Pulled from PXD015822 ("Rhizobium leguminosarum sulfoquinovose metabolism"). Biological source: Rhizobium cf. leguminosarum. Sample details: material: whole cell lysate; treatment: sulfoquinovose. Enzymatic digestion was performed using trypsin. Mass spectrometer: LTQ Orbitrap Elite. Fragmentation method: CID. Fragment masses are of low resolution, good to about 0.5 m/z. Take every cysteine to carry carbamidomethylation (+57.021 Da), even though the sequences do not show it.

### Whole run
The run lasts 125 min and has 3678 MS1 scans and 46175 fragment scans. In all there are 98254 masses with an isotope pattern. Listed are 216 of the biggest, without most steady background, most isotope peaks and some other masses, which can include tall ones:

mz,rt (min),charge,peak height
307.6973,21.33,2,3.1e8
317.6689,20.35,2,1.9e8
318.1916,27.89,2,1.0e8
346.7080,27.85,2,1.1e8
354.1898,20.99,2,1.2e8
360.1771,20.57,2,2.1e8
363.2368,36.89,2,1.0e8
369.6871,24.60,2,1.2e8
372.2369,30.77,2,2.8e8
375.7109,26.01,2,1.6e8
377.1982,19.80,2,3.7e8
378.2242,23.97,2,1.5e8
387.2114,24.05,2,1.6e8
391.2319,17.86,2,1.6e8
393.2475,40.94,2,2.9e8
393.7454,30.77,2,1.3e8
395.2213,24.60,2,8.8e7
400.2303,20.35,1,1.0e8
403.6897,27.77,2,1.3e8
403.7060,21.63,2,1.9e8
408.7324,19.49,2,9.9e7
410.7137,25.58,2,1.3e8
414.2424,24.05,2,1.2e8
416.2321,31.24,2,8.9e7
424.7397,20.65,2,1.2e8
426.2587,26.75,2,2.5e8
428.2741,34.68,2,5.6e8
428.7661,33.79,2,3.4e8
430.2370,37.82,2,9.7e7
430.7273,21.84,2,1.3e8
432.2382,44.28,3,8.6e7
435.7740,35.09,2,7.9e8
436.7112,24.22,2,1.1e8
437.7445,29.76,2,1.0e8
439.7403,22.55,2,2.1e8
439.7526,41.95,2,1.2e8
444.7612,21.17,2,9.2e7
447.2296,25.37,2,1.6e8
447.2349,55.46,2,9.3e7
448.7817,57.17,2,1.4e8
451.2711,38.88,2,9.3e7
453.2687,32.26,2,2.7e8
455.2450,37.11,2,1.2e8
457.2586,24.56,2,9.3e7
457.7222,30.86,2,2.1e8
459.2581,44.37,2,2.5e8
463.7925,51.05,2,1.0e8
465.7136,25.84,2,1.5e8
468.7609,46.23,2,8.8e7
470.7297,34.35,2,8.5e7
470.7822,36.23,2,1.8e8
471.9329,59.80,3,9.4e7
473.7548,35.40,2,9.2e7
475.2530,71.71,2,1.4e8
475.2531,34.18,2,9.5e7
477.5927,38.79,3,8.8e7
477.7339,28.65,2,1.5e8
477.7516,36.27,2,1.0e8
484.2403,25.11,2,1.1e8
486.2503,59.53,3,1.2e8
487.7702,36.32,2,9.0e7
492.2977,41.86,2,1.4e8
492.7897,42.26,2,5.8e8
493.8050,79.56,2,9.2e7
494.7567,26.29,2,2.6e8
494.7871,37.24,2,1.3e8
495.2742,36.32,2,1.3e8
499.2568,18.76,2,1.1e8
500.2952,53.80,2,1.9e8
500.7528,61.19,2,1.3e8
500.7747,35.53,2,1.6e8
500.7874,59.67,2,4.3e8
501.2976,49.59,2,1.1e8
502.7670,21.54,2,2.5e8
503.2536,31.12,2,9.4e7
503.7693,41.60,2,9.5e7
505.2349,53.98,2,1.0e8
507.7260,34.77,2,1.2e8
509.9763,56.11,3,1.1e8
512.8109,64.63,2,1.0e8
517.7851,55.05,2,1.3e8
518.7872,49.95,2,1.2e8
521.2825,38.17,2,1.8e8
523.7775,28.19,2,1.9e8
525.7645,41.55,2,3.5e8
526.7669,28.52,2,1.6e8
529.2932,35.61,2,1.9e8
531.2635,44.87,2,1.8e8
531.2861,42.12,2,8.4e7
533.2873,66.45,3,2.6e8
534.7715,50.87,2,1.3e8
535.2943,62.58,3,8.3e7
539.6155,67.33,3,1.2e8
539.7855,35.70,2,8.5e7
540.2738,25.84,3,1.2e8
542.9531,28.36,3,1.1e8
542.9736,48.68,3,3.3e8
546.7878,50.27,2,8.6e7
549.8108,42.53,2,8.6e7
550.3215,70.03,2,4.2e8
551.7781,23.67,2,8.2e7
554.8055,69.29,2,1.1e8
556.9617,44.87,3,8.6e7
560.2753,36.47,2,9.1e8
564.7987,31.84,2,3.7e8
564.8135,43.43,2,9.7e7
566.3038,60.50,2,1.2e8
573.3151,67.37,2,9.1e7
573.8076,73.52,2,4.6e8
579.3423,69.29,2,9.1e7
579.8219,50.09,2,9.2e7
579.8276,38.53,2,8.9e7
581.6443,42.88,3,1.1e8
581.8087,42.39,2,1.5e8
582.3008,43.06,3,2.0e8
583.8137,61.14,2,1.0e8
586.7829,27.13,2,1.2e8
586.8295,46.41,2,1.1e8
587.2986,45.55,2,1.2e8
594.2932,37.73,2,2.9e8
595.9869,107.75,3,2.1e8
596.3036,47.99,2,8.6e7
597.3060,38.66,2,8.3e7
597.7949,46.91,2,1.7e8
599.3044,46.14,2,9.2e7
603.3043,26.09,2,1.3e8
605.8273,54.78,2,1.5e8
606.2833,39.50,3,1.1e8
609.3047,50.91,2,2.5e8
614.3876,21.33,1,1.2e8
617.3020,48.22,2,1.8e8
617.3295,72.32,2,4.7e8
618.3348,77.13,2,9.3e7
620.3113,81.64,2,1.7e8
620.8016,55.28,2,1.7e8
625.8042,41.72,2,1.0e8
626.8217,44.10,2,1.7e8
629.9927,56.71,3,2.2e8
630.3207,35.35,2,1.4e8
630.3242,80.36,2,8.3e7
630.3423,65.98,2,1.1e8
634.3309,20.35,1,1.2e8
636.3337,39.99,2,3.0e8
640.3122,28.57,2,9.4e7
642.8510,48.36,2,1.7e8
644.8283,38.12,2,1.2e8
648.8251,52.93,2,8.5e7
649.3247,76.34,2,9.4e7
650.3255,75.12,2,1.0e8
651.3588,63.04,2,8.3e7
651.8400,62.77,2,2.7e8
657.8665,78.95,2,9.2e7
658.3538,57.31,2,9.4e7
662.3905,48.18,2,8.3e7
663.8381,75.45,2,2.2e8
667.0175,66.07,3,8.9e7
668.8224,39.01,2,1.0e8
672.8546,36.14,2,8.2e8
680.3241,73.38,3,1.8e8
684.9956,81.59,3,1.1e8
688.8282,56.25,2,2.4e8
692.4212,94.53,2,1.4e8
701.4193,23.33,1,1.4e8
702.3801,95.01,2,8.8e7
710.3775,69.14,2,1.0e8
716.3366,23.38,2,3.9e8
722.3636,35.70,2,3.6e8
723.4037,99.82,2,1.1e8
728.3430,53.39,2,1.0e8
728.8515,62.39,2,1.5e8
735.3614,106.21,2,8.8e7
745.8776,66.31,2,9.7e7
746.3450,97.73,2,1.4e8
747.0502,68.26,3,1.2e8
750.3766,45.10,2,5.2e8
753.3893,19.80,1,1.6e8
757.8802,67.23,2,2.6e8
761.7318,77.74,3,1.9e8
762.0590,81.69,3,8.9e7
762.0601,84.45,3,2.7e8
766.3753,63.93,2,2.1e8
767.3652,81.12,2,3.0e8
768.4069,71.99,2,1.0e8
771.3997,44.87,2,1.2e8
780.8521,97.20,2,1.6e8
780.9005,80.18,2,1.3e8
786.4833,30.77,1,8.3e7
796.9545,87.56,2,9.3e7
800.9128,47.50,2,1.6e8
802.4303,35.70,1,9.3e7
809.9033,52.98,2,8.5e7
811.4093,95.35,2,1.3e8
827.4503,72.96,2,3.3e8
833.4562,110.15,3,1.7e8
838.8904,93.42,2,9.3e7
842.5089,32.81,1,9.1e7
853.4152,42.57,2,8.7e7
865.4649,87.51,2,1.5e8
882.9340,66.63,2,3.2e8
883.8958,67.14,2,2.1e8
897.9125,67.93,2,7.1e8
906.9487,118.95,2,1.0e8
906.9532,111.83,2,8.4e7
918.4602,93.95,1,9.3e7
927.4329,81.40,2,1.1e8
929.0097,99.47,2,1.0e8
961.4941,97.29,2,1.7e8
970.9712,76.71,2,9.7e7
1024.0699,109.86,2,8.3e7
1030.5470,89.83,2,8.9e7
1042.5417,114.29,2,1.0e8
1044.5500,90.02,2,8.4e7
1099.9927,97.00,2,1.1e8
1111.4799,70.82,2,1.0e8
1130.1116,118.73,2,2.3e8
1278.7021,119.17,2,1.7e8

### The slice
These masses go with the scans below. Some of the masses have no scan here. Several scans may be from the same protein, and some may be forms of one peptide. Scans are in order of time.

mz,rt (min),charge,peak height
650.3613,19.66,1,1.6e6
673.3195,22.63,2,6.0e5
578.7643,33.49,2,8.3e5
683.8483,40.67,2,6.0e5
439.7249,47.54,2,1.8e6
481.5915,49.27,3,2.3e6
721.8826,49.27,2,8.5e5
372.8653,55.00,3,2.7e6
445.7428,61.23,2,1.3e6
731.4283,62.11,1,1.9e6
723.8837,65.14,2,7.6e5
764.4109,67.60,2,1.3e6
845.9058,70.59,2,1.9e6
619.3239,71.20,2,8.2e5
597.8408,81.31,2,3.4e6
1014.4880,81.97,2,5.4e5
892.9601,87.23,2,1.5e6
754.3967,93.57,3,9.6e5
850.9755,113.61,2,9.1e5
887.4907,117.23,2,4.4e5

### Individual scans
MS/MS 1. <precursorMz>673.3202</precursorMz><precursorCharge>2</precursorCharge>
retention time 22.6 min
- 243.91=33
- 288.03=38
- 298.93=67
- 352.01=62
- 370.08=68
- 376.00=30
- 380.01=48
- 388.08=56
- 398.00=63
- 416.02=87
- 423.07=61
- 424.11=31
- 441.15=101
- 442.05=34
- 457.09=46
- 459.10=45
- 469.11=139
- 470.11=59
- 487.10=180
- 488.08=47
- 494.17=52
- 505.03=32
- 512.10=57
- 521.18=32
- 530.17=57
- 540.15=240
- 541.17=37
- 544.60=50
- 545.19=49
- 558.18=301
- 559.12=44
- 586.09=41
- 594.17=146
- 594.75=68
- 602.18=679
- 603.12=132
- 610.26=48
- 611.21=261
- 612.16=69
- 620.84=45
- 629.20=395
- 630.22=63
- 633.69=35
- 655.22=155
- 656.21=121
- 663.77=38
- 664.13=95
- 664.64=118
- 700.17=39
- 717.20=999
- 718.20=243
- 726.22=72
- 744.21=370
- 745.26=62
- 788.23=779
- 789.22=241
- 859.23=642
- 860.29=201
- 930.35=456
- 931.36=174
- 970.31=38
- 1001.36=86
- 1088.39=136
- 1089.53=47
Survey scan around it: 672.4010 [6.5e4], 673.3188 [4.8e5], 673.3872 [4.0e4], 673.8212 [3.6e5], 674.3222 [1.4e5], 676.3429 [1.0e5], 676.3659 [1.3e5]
Peptide: SAVSAAAADPESNR
Match probability: 99%
Lower-ranked matches: nothing close
Interpreted peaks: {"y6": 717.20, "y7": 788.23, "y5": 602.18, "y8": 859.23, "y9": 930.35, "b8": 629.20, "b9": 744.21, "b7": 558.18, "b8-H2O": 611.21, "y6 13C": 718.20, "y7 13C": 789.22, "b7-H2O": 540.15, "y8 13C": 860.29, "b6": 487.10, "y9 13C": 931.36, "y12++": 594.17, "b6-H2O": 469.11, "y11": 1088.39, "y5 13C": 603.12, "precursor-H2O++": 664.13, "b5": 416.02, "y10": 1001.36, "b9-H2O": 726.22, "b8-H2O 13C": 612.16, "b5-H2O": 398.00, "b8 13C": 630.22, "b9 13C": 745.26, "a7": 530.17, "a5": 388.08, "y11++": 544.60, "y11 13C": 1089.53, "a6": 459.10, "b7 13C": 559.12, "y6-NH3": 700.17, "b11": 970.31, "b7-H2O 13C": 541.17, "y4": 505.03, "y3": 376.00}

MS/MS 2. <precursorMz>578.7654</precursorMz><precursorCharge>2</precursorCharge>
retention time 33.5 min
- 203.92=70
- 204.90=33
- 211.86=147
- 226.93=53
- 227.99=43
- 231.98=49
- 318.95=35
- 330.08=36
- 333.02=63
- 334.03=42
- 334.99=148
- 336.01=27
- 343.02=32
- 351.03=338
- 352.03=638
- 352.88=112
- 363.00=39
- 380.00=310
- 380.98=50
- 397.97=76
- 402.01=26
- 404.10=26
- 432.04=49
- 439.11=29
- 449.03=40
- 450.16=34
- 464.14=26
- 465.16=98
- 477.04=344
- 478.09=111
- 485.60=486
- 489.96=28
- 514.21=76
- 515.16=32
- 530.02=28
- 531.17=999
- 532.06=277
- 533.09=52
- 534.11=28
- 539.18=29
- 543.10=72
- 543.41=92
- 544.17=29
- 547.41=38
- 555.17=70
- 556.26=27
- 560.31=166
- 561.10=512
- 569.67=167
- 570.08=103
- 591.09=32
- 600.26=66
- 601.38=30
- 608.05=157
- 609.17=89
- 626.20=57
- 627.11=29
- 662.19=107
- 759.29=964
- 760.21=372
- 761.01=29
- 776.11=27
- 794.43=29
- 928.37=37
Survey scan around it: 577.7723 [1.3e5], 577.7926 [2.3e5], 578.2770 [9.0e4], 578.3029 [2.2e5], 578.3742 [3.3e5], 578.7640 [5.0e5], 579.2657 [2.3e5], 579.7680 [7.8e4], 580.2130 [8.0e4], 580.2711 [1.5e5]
Peptide: EGPNPMPAMGR
Match probability: 99%
Lower-ranked matches: nothing close
Interpreted peaks: {"y5": 531.17, "y7": 759.29, "y9++": 485.60, "y7 13C": 760.21, "b5-H2O": 477.04, "b4-H2O or y7++": 380.00, "y5 13C": 532.06, "precursor-H2O++": 569.67, "b6-H2O": 608.05, "y6": 662.19, "b4": 397.97, "b6": 626.20, "y2": 231.98, "y3": 363.00, "b8": 794.43, "b6 13C": 627.11}

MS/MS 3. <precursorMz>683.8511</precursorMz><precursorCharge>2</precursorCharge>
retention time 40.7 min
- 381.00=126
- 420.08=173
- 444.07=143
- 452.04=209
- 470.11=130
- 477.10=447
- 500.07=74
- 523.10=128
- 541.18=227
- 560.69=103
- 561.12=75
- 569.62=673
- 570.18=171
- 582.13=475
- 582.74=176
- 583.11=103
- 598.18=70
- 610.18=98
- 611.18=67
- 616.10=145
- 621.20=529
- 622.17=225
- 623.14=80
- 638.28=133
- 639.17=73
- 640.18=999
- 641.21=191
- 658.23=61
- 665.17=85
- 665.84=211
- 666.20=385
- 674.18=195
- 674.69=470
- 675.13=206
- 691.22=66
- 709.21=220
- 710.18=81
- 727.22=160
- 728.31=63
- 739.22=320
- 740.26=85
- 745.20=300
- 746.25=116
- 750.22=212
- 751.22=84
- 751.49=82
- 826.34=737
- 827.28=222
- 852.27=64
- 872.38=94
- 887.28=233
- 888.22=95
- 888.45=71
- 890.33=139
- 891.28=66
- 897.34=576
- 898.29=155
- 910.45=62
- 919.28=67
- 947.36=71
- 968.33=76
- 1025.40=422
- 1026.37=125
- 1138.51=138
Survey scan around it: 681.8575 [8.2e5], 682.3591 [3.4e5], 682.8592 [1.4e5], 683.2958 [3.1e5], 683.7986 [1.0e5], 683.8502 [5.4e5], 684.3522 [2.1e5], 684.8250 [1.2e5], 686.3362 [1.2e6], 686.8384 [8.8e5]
Peptide: EVIGAASVYGGTSR
Match probability: 99%
Lower-ranked matches: nothing close
Interpreted peaks: {"y6": 640.18, "y8": 826.34, "y12++": 569.62, "y9": 897.34, "precursor-H2O++": 674.69, "y5": 477.10, "y11": 1025.40, "y7": 739.22, "b6": 541.18, "y8 13C": 827.28, "b8-H2O": 709.21, "y6 13C": 641.21, "y4": 420.08, "b8": 727.22, "y9 13C": 898.29, "b9": 890.33, "y12": 1138.51, "b5": 470.11, "b6-H2O": 523.10, "y11 13C": 1026.37, "b7-H2O": 610.18, "b9-H2O": 872.38, "y7 13C": 740.26, "b8-H2O 13C": 710.18, "y10": 968.33, "b10": 947.36, "b9 13C": 891.28, "b8 13C": 728.31}

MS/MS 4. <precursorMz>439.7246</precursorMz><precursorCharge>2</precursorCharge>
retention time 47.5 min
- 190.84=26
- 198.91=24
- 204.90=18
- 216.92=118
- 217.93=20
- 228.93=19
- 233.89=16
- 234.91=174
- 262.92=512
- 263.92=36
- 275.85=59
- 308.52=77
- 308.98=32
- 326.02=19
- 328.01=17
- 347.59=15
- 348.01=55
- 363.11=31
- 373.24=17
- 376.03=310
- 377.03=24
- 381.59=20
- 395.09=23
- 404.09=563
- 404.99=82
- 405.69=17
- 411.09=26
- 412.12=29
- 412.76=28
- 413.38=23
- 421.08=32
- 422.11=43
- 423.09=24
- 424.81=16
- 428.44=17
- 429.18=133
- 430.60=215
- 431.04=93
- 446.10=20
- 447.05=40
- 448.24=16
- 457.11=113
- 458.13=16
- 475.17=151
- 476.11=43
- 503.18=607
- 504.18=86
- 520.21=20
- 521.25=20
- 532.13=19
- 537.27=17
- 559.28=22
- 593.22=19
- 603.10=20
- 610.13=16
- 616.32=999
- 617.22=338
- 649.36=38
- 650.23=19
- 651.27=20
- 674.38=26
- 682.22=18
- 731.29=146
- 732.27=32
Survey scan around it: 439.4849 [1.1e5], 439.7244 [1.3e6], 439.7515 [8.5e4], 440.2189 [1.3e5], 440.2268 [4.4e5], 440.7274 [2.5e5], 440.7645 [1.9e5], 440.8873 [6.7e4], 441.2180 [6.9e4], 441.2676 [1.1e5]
Peptide: FDLVKPC
Match probability: 98%
Lower-ranked matches: nothing close
Interpreted peaks: {"y5": 616.32, "y4": 503.18, "y3": 404.09, "b2": 262.92, "y5 13C": 617.22, "b3": 376.03, "precursor-H2O++": 430.60, "a2": 234.91, "b4": 475.17, "y6": 731.29, "b4-H2O": 457.11, "y4 13C": 504.18, "y3 13C": 404.99, "a3": 348.01, "b4 13C": 476.11, "y6 13C": 732.27, "b3 13C": 377.03, "b4-H2O 13C": 458.13}

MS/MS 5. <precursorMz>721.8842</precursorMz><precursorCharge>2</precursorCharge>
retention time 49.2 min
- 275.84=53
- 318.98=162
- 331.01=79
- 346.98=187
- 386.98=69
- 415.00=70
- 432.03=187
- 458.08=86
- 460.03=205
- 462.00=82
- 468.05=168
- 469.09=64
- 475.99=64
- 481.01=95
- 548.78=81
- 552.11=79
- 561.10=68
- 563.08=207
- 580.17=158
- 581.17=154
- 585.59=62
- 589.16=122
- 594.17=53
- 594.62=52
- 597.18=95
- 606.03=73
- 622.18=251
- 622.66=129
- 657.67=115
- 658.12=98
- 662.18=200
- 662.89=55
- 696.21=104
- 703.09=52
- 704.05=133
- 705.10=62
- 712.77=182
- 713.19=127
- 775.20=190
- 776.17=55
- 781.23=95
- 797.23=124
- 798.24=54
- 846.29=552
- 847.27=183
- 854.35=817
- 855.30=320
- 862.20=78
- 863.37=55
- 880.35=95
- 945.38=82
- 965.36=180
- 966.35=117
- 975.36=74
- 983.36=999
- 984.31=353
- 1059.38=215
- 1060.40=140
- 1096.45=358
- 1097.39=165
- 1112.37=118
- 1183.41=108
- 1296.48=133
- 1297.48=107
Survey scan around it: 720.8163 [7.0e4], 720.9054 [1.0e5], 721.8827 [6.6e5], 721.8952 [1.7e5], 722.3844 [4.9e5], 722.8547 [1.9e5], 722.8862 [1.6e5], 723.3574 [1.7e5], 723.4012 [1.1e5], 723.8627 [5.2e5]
Peptide: AGAFIEGTDIHALK
Match probability: 99%
Lower-ranked matches: nothing close
Interpreted peaks: {"y9": 983.36, "y8": 854.35, "y10": 1096.45, "y9 13C": 984.31, "y8 13C": 855.30, "y11++": 622.18, "b5": 460.03, "a5": 432.03, "b4": 346.98, "precursor-H2O++": 712.77, "y9-H2O": 965.36, "y4": 468.05, "y10 13C": 1097.39, "a4": 318.98, "y5": 581.17, "b13": 1296.48, "y7": 797.23, "b6": 589.16, "b11": 1112.37, "y12++": 657.67, "b12": 1183.41, "y6": 696.21, "y10++": 548.78, "y3": 331.01, "b9": 862.20, "b10": 975.36, "a6": 561.10, "y4 13C": 469.09, "b9 13C": 863.37, "y7 13C": 798.24}

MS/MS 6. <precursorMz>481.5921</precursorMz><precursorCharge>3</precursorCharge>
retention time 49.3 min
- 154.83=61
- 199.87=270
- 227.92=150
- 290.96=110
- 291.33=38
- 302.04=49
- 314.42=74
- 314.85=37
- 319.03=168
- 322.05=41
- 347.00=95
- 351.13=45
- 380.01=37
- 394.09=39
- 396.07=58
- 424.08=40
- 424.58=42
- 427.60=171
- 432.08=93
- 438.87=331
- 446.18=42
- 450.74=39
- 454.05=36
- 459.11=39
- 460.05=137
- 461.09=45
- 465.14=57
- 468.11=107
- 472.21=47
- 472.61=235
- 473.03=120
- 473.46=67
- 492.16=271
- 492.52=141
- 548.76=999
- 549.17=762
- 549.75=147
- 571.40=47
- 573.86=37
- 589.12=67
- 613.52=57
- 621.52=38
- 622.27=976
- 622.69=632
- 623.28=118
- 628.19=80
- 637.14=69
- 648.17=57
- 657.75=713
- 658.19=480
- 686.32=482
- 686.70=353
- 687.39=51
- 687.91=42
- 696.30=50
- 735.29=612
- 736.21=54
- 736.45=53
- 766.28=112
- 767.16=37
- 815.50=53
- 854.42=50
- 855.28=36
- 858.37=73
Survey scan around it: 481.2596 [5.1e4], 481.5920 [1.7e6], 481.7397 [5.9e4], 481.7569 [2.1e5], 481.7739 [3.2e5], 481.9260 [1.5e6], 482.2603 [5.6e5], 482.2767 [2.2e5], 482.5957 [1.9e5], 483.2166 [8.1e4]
Same neutral mass as scan 5, in a different charge state and at about the same time. The peaks in common include that scan's b5, b6, y4, y6, y8, y10++, y11++ and y12++.
Peptide: AGAFIEGTDIHALK
Match probability: 99%
Lower-ranked matches: nothing close
Interpreted peaks: {"y10++": 548.76, "y11++": 622.27, "y12++": 657.75, "y13++": 686.32, "y12+++": 438.87, "y9++": 492.16, "b3": 199.87, "y8++": 427.60, "a4": 319.03, "b5": 460.05, "y5++": 290.96, "y4": 468.11, "b4": 347.00, "a5 or b9++": 432.08, "b7-H2O": 628.19, "b6": 589.12, "y6": 696.30, "y8": 854.42, "b5 13C": 461.09}

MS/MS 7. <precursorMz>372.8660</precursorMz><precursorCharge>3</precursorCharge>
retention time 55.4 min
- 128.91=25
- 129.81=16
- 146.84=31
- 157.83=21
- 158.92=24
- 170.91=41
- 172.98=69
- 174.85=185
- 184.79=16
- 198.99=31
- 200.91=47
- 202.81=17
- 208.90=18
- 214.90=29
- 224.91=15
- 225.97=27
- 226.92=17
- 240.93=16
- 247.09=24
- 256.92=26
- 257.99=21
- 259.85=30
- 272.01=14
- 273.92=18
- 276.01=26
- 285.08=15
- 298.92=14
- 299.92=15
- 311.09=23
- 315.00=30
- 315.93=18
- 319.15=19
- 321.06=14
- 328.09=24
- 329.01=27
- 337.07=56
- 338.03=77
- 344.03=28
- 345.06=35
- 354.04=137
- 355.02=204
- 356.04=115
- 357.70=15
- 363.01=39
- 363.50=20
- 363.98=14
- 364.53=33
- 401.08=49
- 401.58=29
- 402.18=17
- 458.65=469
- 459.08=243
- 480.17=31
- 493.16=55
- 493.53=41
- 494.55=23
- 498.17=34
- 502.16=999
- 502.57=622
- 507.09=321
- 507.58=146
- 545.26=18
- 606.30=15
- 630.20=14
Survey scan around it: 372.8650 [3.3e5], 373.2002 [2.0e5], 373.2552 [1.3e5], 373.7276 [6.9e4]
Peptide: unknown

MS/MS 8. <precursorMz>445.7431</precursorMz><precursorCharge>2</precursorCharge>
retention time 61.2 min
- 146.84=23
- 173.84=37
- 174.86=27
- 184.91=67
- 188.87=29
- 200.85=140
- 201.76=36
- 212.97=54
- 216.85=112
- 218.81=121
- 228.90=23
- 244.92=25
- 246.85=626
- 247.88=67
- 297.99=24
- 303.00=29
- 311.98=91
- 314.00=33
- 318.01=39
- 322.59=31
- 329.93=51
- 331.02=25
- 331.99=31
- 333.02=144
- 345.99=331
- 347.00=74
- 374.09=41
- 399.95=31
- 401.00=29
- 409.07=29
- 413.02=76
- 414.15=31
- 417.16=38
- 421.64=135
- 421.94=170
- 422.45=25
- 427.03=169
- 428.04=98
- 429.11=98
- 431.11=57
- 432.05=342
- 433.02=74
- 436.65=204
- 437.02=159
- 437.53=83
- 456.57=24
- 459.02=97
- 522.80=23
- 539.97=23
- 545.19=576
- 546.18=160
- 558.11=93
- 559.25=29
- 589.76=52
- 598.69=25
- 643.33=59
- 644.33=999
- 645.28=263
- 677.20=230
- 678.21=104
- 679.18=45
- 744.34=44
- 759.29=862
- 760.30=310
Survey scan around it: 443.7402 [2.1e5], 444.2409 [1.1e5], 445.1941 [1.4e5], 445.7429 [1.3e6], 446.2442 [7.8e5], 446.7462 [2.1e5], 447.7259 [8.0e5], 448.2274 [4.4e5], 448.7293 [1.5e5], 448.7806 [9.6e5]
Peptide: MDVIVWK
Match probability: 99%
Lower-ranked matches: nothing close
Interpreted peaks: {"y5": 644.33, "y6": 759.29, "b2": 246.85, "y4": 545.19, "y3": 432.05, "b3": 345.99, "y6 13C": 760.30, "y5 13C": 645.28, "precursor-H2O++": 436.65, "y4 13C": 546.18, "y2": 333.02, "a2": 218.81, "b4": 459.02, "b5": 558.11, "y3 13C": 433.02, "a4": 431.11, "b6": 744.34, "a3": 318.01, "y5++": 322.59, "b5 13C": 559.25, "b2-H2O": 228.90}

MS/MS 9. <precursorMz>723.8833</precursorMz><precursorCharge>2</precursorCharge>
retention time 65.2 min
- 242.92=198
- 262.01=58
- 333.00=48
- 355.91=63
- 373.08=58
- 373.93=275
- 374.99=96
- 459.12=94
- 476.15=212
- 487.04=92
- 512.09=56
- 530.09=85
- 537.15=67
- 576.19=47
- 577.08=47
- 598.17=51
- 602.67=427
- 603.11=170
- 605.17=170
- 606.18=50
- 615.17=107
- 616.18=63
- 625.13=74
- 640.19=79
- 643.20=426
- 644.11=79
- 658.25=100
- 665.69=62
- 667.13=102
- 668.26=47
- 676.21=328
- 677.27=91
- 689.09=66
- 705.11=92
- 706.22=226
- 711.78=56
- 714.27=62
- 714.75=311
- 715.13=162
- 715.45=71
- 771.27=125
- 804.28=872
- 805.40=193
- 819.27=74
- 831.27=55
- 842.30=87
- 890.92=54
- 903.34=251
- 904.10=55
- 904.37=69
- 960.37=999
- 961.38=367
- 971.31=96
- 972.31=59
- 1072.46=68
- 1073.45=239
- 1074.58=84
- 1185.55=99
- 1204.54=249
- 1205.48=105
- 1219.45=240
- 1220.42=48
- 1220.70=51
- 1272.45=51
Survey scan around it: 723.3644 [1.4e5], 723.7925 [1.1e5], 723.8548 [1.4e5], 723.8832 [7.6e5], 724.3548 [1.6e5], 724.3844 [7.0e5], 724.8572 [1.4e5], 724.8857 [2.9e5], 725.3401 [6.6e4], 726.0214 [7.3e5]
Peptide: IEMLGVQAETLSR
Match probability: 99%
Lower-ranked matches: nothing close
Interpreted peaks: {"y9": 960.37, "y7": 804.28, "y11++": 602.67, "b6": 643.20, "y9 13C": 961.38, "y6": 676.21, "precursor-H2O++": 714.75, "b3": 373.93, "y8": 903.34, "y11": 1204.54, "y10": 1073.45, "y4": 476.15, "b2": 242.92, "y7 13C": 805.40, "y5": 605.17, "b7": 771.27, "y11 13C": 1205.48, "y12++": 667.13, "y6-H2O or y12-H2O++": 658.25, "b11": 1185.55, "b9": 971.31, "a4 or y4-NH3": 459.12, "b4": 487.04, "y6 13C": 677.27, "b8": 842.30, "y10 13C": 1074.58, "b6 13C": 644.11, "b6-H2O": 625.13, "b10": 1072.46, "y10++": 537.15, "b3-H2O": 355.91, "b9 13C": 972.31, "y2": 262.01, "b12": 1272.45, "y5 13C": 606.18}

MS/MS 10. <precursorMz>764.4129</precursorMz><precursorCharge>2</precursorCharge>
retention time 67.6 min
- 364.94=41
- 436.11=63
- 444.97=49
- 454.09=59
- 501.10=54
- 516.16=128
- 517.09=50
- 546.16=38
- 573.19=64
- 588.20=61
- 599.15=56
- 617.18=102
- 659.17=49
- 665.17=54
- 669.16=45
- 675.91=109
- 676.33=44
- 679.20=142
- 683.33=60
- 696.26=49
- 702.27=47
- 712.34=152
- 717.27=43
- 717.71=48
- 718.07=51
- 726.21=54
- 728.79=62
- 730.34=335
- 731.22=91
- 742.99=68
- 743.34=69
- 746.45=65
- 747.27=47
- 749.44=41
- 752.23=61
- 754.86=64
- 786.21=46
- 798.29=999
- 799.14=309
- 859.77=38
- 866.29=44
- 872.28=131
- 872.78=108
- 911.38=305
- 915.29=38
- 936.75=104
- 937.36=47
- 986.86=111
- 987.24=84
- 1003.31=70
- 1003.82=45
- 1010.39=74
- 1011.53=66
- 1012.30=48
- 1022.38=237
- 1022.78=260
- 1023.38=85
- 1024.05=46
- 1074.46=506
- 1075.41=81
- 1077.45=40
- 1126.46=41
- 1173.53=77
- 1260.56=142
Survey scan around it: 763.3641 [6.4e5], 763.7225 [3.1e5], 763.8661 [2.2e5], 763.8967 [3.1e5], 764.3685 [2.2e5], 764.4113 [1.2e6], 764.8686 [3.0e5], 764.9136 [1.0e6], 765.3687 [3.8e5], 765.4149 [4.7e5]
Peptide: APVSVYIPISNPDR
Match probability: 99%
Lower-ranked matches: nothing close
Interpreted peaks: {"y7": 798.29, "y9": 1074.46, "b7": 730.34, "y7 13C": 799.14, "y8": 911.38, "b7-H2O": 712.34, "y11": 1260.56, "b6": 617.18, "b7 13C": 731.22, "y9 13C": 1075.41, "y10": 1173.53, "b5-H2O": 436.11, "y13++": 728.79, "y5": 588.20, "y6-H2O": 683.33, "b5": 454.09, "b6-H2O": 599.15, "y4": 501.10}

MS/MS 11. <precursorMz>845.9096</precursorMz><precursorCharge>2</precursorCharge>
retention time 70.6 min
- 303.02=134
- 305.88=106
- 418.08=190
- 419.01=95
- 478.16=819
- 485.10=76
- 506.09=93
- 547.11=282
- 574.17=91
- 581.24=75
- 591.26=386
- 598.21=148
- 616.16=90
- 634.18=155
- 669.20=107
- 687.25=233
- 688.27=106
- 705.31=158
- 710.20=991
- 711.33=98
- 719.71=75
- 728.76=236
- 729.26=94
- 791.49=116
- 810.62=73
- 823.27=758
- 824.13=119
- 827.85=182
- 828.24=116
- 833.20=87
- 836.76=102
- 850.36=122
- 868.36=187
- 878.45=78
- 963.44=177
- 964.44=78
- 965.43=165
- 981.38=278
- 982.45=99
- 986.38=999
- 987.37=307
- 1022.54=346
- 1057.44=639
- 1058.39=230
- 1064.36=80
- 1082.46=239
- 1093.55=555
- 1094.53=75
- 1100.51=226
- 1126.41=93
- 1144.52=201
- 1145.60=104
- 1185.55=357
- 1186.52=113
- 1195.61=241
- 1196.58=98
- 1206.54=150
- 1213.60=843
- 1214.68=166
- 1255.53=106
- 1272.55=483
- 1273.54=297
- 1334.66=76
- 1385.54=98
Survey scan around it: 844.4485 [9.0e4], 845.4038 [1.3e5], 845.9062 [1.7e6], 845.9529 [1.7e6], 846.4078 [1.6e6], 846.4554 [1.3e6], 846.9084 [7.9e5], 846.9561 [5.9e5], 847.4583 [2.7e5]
Peptide: SFALSQAYLYEDGAR
Match probability: 99%
Lower-ranked matches: nothing close
Interpreted peaks: {"y8": 986.38, "y6": 710.20, "a5": 478.16, "y7": 823.27, "y9": 1057.44, "y11": 1272.55, "y10": 1185.55, "y8 13C": 987.37, "y5": 547.11, "b9": 981.38, "y13++": 728.76, "b7-H2O": 687.25, "y9 13C": 1058.39, "b10": 1144.52, "y4": 418.08, "b8": 868.36, "b9-H2O": 963.44, "b7": 705.31, "b6": 634.18, "y3": 303.02, "b8-H2O": 850.36, "y7 13C": 824.13, "y10 13C": 1186.52, "b11-H2O or y11-NH3": 1255.53, "b10 13C": 1145.60, "precursor-H2O++": 836.76, "b9 13C": 982.45, "y12": 1385.54, "y6 13C": 711.33, "b10-H2O": 1126.41, "b5": 506.09, "b6-H2O": 616.16, "y13-H2O++": 719.71}

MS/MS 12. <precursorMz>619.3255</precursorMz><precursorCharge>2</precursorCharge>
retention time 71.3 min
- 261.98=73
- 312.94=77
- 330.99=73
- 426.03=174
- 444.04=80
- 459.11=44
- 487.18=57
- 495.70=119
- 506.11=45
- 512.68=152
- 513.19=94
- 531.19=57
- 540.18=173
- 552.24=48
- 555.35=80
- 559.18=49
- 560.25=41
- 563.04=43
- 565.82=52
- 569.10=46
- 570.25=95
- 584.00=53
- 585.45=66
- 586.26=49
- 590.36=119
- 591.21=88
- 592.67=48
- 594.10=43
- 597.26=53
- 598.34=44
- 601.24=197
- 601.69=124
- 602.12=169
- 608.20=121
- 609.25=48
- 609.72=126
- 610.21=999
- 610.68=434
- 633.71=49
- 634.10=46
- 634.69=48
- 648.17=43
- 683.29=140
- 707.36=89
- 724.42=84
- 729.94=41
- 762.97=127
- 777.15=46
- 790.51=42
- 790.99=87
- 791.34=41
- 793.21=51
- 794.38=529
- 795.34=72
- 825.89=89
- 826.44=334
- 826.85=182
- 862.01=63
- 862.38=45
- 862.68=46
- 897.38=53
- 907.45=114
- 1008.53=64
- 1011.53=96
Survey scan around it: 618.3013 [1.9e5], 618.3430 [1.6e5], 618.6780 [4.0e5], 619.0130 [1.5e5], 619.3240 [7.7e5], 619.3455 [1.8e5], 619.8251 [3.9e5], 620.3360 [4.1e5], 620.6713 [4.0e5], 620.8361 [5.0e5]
Peptide: DNTISVFNSLK
Match probability: 99%
Lower-ranked matches: nothing close
Interpreted peaks: {"precursor-H2O++": 610.21, "y7": 794.38, "b4-H2O": 426.03, "y5": 608.20, "y5-H2O": 590.36, "y8": 907.45, "b5-H2O": 513.19, "y6": 707.36, "b4": 444.04, "b3-H2O": 312.94, "b3": 330.99, "y7 13C": 795.34, "y9": 1008.53, "b5": 531.19, "y5 13C": 609.25}

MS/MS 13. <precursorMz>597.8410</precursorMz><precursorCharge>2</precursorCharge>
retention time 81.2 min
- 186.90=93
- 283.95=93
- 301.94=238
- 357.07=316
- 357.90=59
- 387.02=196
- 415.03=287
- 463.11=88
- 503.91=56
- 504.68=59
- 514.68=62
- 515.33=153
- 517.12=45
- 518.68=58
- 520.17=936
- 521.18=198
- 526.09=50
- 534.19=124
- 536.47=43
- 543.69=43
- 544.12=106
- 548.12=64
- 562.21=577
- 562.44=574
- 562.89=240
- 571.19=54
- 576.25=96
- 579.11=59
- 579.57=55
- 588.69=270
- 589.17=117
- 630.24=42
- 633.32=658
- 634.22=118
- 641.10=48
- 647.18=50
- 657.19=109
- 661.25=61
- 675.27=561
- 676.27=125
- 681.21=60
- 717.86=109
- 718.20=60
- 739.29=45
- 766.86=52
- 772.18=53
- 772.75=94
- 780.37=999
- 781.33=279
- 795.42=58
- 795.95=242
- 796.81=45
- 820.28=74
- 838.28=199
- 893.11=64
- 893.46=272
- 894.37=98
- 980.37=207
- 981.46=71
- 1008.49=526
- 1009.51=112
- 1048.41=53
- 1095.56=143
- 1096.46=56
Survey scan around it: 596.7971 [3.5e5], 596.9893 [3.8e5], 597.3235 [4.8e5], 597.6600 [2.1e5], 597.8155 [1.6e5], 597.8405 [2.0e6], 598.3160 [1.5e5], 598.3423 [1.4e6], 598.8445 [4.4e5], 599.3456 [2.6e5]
Peptide: VSDLFIYPLK
Match probability: 99%
Lower-ranked matches: nothing close
Interpreted peaks: {"y6": 780.37, "y4": 520.17, "y5": 633.32, "b5": 562.21, "b6": 675.27, "y8": 1008.49, "y3": 357.07, "b4": 415.03, "y6 13C": 781.33, "y7": 893.46, "precursor-H2O++": 588.69, "b3": 301.94, "b7": 838.28, "y4 13C": 521.18, "y9": 1095.56, "b6 13C": 676.27, "a5": 534.19, "y5 13C": 634.22, "y8 13C": 1009.51, "b6-H2O": 657.19, "b5-H2O": 544.12, "y7 13C": 894.37, "b3-H2O": 283.95, "b2": 186.90, "b7-H2O": 820.28, "y9++": 548.12, "y8++": 504.68, "y3 13C": 357.90, "y9 13C": 1096.46, "b9": 1048.41}

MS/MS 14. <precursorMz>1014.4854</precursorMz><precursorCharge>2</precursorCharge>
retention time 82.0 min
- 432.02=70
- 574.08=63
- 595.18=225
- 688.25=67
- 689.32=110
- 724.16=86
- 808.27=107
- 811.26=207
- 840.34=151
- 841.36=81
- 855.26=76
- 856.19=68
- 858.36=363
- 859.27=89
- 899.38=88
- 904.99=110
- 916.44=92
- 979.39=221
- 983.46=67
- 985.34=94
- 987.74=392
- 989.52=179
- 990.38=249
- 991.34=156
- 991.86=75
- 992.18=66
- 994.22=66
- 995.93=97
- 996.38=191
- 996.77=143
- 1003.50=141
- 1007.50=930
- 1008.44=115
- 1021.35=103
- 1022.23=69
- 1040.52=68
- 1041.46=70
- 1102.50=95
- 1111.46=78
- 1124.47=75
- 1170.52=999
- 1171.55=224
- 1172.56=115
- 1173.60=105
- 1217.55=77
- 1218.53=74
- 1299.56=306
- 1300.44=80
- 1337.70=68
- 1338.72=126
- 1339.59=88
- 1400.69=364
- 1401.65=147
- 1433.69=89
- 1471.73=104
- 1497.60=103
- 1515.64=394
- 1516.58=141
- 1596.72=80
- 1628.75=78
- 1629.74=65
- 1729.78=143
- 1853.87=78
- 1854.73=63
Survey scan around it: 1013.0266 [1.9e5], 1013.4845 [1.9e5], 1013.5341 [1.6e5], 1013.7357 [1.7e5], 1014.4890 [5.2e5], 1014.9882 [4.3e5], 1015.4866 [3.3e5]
Peptide: GQITLDTEYPVSEYAWR
Match probability: 99%
Lower-ranked matches: nothing close
Interpreted peaks: {"y9": 1170.52, "y8": 1007.50, "y12": 1515.64, "y11": 1400.69, "b8": 858.36, "y10": 1299.56, "y8-NH3": 990.38, "y4": 595.18, "y9 13C": 1171.55, "y6": 811.26, "y8-H2O": 989.52, "y8-NH3 13C": 991.34, "b8-H2O": 840.34, "y11 13C": 1401.65, "y14": 1729.78, "b9-H2O": 1003.50, "y12 13C": 1516.58, "y8 13C": 1008.44, "b9": 1021.35, "y12-H2O": 1497.60, "b8 13C": 859.27, "b13": 1433.69, "y5": 724.16, "y10 13C": 1300.44, "b14": 1596.72, "y13": 1628.75, "b16": 1853.87, "b11": 1217.55, "b11 13C": 1218.53, "b9 13C": 1022.23, "y13 13C": 1629.74, "b16 13C": 1854.73}

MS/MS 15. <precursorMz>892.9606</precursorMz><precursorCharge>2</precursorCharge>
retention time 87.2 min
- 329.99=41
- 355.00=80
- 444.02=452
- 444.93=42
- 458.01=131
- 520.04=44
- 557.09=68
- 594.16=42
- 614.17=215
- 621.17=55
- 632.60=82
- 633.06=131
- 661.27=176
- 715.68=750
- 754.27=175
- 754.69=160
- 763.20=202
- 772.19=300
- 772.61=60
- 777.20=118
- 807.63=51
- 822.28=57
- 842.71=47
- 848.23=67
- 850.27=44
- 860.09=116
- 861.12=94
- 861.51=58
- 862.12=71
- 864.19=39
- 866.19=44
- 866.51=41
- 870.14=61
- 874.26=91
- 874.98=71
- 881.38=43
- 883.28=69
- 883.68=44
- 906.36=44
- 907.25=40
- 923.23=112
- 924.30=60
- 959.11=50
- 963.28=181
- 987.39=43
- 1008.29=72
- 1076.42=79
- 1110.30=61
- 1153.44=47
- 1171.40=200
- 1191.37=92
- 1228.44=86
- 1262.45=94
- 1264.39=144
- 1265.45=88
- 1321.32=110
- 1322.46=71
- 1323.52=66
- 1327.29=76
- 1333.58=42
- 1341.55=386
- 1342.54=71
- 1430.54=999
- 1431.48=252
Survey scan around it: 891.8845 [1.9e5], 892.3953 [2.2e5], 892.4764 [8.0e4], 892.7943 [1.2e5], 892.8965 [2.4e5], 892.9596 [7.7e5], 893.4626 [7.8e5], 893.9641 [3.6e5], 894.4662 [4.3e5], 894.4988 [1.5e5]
Peptide: GIALPAADIDAYGLPGDR
Match probability: 99%
Lower-ranked matches: nothing close
Interpreted peaks: {"y14": 1430.54, "y14++": 715.68, "y4": 444.02, "b14": 1341.55, "y15++": 772.19, "y14 13C": 1431.48, "y6": 614.17, "y15-H2O++": 763.20, "b12": 1171.40, "y9": 963.28, "y7": 777.20, "y12": 1262.45, "y11": 1191.37, "b13": 1228.44, "b4": 355.00, "y10": 1076.42, "b11": 1008.29, "b14 13C": 1342.54, "y5": 557.09, "y8": 848.23, "b9": 822.28, "b12-H2O": 1153.44, "y4 13C": 444.93, "b7": 594.16, "y13": 1333.58, "y3-NH3": 329.99}

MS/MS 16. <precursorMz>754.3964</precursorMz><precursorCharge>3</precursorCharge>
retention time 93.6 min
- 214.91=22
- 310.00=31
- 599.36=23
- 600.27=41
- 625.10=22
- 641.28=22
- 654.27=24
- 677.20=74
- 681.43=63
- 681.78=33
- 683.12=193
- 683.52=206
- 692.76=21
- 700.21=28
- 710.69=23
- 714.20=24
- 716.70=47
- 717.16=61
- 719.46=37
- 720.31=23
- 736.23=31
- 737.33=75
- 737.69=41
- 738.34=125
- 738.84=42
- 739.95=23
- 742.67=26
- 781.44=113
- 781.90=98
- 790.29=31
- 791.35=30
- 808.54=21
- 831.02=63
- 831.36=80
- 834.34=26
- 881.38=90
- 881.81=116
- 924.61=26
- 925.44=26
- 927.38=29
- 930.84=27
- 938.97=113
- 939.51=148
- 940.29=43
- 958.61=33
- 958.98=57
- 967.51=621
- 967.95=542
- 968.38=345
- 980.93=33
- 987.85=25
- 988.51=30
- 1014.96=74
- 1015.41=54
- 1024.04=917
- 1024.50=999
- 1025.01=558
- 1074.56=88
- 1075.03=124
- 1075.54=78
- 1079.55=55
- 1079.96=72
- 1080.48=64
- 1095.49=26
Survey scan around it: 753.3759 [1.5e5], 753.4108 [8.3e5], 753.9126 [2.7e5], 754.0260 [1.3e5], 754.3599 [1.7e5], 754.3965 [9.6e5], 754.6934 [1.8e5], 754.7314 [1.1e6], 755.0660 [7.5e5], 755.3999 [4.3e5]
Peptide: ITIGDTVSIIEERPEGWAFK
Match probability: 99%
Lower-ranked matches: nothing close
Interpreted peaks: {"y18++": 1024.50, "y17++": 967.51, "y18+++": 683.12, "y12++": 738.34, "y19++": 1075.03, "y15++": 881.81, "y13++": 781.44, "y16++": 938.97, "y6": 737.33, "y11++": 681.43, "y14++": 831.02, "y7": 834.34}

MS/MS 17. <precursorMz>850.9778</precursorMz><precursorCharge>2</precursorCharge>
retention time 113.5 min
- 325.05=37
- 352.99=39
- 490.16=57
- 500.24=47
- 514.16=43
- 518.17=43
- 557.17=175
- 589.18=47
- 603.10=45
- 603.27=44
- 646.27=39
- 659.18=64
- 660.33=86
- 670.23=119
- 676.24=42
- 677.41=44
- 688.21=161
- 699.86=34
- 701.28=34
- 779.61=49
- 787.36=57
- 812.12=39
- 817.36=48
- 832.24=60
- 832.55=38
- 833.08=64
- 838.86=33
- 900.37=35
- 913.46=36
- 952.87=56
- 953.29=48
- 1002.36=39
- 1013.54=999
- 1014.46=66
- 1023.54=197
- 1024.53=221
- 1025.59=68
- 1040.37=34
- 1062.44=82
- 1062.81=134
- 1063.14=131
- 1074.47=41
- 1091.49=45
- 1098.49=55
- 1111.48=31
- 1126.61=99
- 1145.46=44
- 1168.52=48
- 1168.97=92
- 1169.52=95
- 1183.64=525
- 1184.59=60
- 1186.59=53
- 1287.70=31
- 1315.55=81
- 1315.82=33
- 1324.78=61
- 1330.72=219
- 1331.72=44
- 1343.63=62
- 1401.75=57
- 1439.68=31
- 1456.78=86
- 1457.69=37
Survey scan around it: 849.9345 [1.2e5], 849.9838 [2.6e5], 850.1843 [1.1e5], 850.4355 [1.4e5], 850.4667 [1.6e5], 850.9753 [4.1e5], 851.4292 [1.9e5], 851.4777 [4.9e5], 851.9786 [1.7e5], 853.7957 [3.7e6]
Peptide: EGLAFGLPVTLLIDDK
Match probability: 90%
Lower-ranked matches: EGLAFGLPVTLLLDDK (prob. 10%)
Interpreted peaks (first sequence): {"y9": 1013.54, "y11": 1183.64, "y12": 1330.72, "b6-H2O": 557.17, "b7": 688.21, "b7-H2O": 670.23, "y10": 1126.61, "a7": 660.33, "y9 13C": 1014.46, "b13": 1324.78, "y11 13C": 1184.59, "y4": 490.16, "y13": 1401.75, "b11": 1098.49, "y7": 817.36, "b5-H2O": 500.24, "y5": 603.27, "y12 13C": 1331.72, "b5": 518.17, "b14": 1439.68}

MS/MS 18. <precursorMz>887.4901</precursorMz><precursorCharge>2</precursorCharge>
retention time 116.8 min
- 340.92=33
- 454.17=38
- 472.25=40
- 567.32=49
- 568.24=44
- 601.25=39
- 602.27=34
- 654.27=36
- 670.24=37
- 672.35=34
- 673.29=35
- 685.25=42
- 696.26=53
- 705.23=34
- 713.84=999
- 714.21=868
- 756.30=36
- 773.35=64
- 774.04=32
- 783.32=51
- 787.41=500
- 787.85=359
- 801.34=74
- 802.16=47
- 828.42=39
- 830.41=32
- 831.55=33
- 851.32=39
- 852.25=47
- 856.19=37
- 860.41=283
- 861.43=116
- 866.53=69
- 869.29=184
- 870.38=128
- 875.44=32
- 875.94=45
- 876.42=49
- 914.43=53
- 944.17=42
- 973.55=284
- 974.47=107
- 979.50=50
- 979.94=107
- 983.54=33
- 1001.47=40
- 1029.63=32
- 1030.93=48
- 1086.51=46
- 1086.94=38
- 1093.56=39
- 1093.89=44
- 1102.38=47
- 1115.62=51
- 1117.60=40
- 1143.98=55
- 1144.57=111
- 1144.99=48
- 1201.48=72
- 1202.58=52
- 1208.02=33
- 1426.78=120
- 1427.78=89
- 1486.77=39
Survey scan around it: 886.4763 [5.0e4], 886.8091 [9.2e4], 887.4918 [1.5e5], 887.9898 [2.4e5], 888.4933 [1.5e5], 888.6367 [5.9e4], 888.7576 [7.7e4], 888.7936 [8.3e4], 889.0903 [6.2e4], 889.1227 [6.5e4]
Peptide: SLFPQDIISTAEAIIR
Match probability: 99%
Lower-ranked matches: nothing close
Interpreted peaks: {"y13++": 713.84, "y14++": 787.41, "y9": 973.55, "y8": 860.41, "y13": 1426.78, "y8 13C": 861.43, "y9 13C": 974.47, "y13 13C": 1427.78, "b7": 801.34, "b8": 914.43, "b7-H2O": 783.32, "b7 13C": 802.16, "b10": 1102.38, "y10": 1086.51, "y4": 472.25, "b9": 1001.47, "b14": 1486.77, "y4-H2O": 454.17, "b6-H2O": 670.24, "y6-H2O": 654.27, "y7-NH3": 756.30, "y6": 672.35, "b9-H2O": 983.54}

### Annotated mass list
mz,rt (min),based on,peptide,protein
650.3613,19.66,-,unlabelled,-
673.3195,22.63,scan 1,SAVSAAAADPESNR,MOSC domain-containing protein (A0A7Y2W472)
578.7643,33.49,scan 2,EGPNPMPAMGR,MOSC domain-containing protein (A0A7Y2W472)
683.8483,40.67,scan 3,EVIGAASVYGGTSR,serine-type D-Ala-D-Ala carboxypeptidase (A0A179BCS6)
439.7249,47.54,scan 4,FDLVKPC,MOSC domain-containing protein (A0A7Y2W472)
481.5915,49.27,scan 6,AGAFIEGTDIHALK,surE
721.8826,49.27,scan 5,AGAFIEGTDIHALK,surE
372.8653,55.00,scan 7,unlabelled,-
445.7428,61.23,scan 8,MDVIVWK,MOSC domain-containing protein (A0A7Y2W472)
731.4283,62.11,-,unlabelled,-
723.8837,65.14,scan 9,IEMLGVQAETLSR,CinA family protein (A0A7Y2W5Q7)
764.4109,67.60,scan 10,APVSVYIPISNPDR,serine-type D-Ala-D-Ala carboxypeptidase (A0A179BCS6)
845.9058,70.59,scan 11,SFALSQAYLYEDGAR,surE
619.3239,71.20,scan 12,DNTISVFNSLK,Sodium:dicarboxylate symporter (A0A1L3ZF71)
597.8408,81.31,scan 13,VSDLFIYPLK,MOSC domain-containing protein (A0A7Y2W472)
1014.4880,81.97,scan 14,GQITLDTEYPVSEYAWR,serine-type D-Ala-D-Ala carboxypeptidase (A0A179BCS6)
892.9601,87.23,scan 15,GIALPAADIDAYGLPGDR,MOSC domain-containing protein (A0A7Y2W472)
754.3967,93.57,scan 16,ITIGDTVSIIEERPEGWAFK,MOSC domain-containing protein (A0A7Y2W472)
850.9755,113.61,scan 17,EGLAFGLPVTLLIDDK,Sodium:dicarboxylate symporter (A0A1L3ZF71)
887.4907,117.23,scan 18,SLFPQDIISTAEAIIR,CinA family protein (A0A7Y2W5Q7)

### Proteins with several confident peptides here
- Scans 1, 2, 4, 8, 13, 15 and 16: 7 peptides of MOSC domain-containing protein (HLI17_06260, A0A7Y2W472, Rhizobium laguerreae). These scans cover residues 3-12, 16-33, 86-106, 203-209, 225-235 and 261-280 of its 285 residues.
- Scans 3, 10 and 14: 3 peptides of serine-type D-Ala-D-Ala carboxypeptidase (A4U53_33295, A0A179BCS6, Rhizobium leguminosarum). These scans cover residues 77-93, 287-300 and 308-321 of its 397 residues.
- Scans 5, 6 and 11: 2 peptides of 5'-nucleotidase SurE (surE, B5ZMG1, Rhizobium leguminosarum). These scans cover residues 120-134 and 212-225 of its 257 residues.
- Scans 9 and 18: 2 peptides of CinA family protein (HLI17_11595, A0A7Y2W5Q7, Rhizobium laguerreae). These scans cover residues 2-17 and 64-76 of its 166 residues.
- Scans 12 and 17: 2 peptides of Sodium:dicarboxylate symporter (BMW22_23950, A0A1L3ZF71, Rhizobium leguminosarum). These scans cover residues 165-175 and 177-192 of its 220 residues.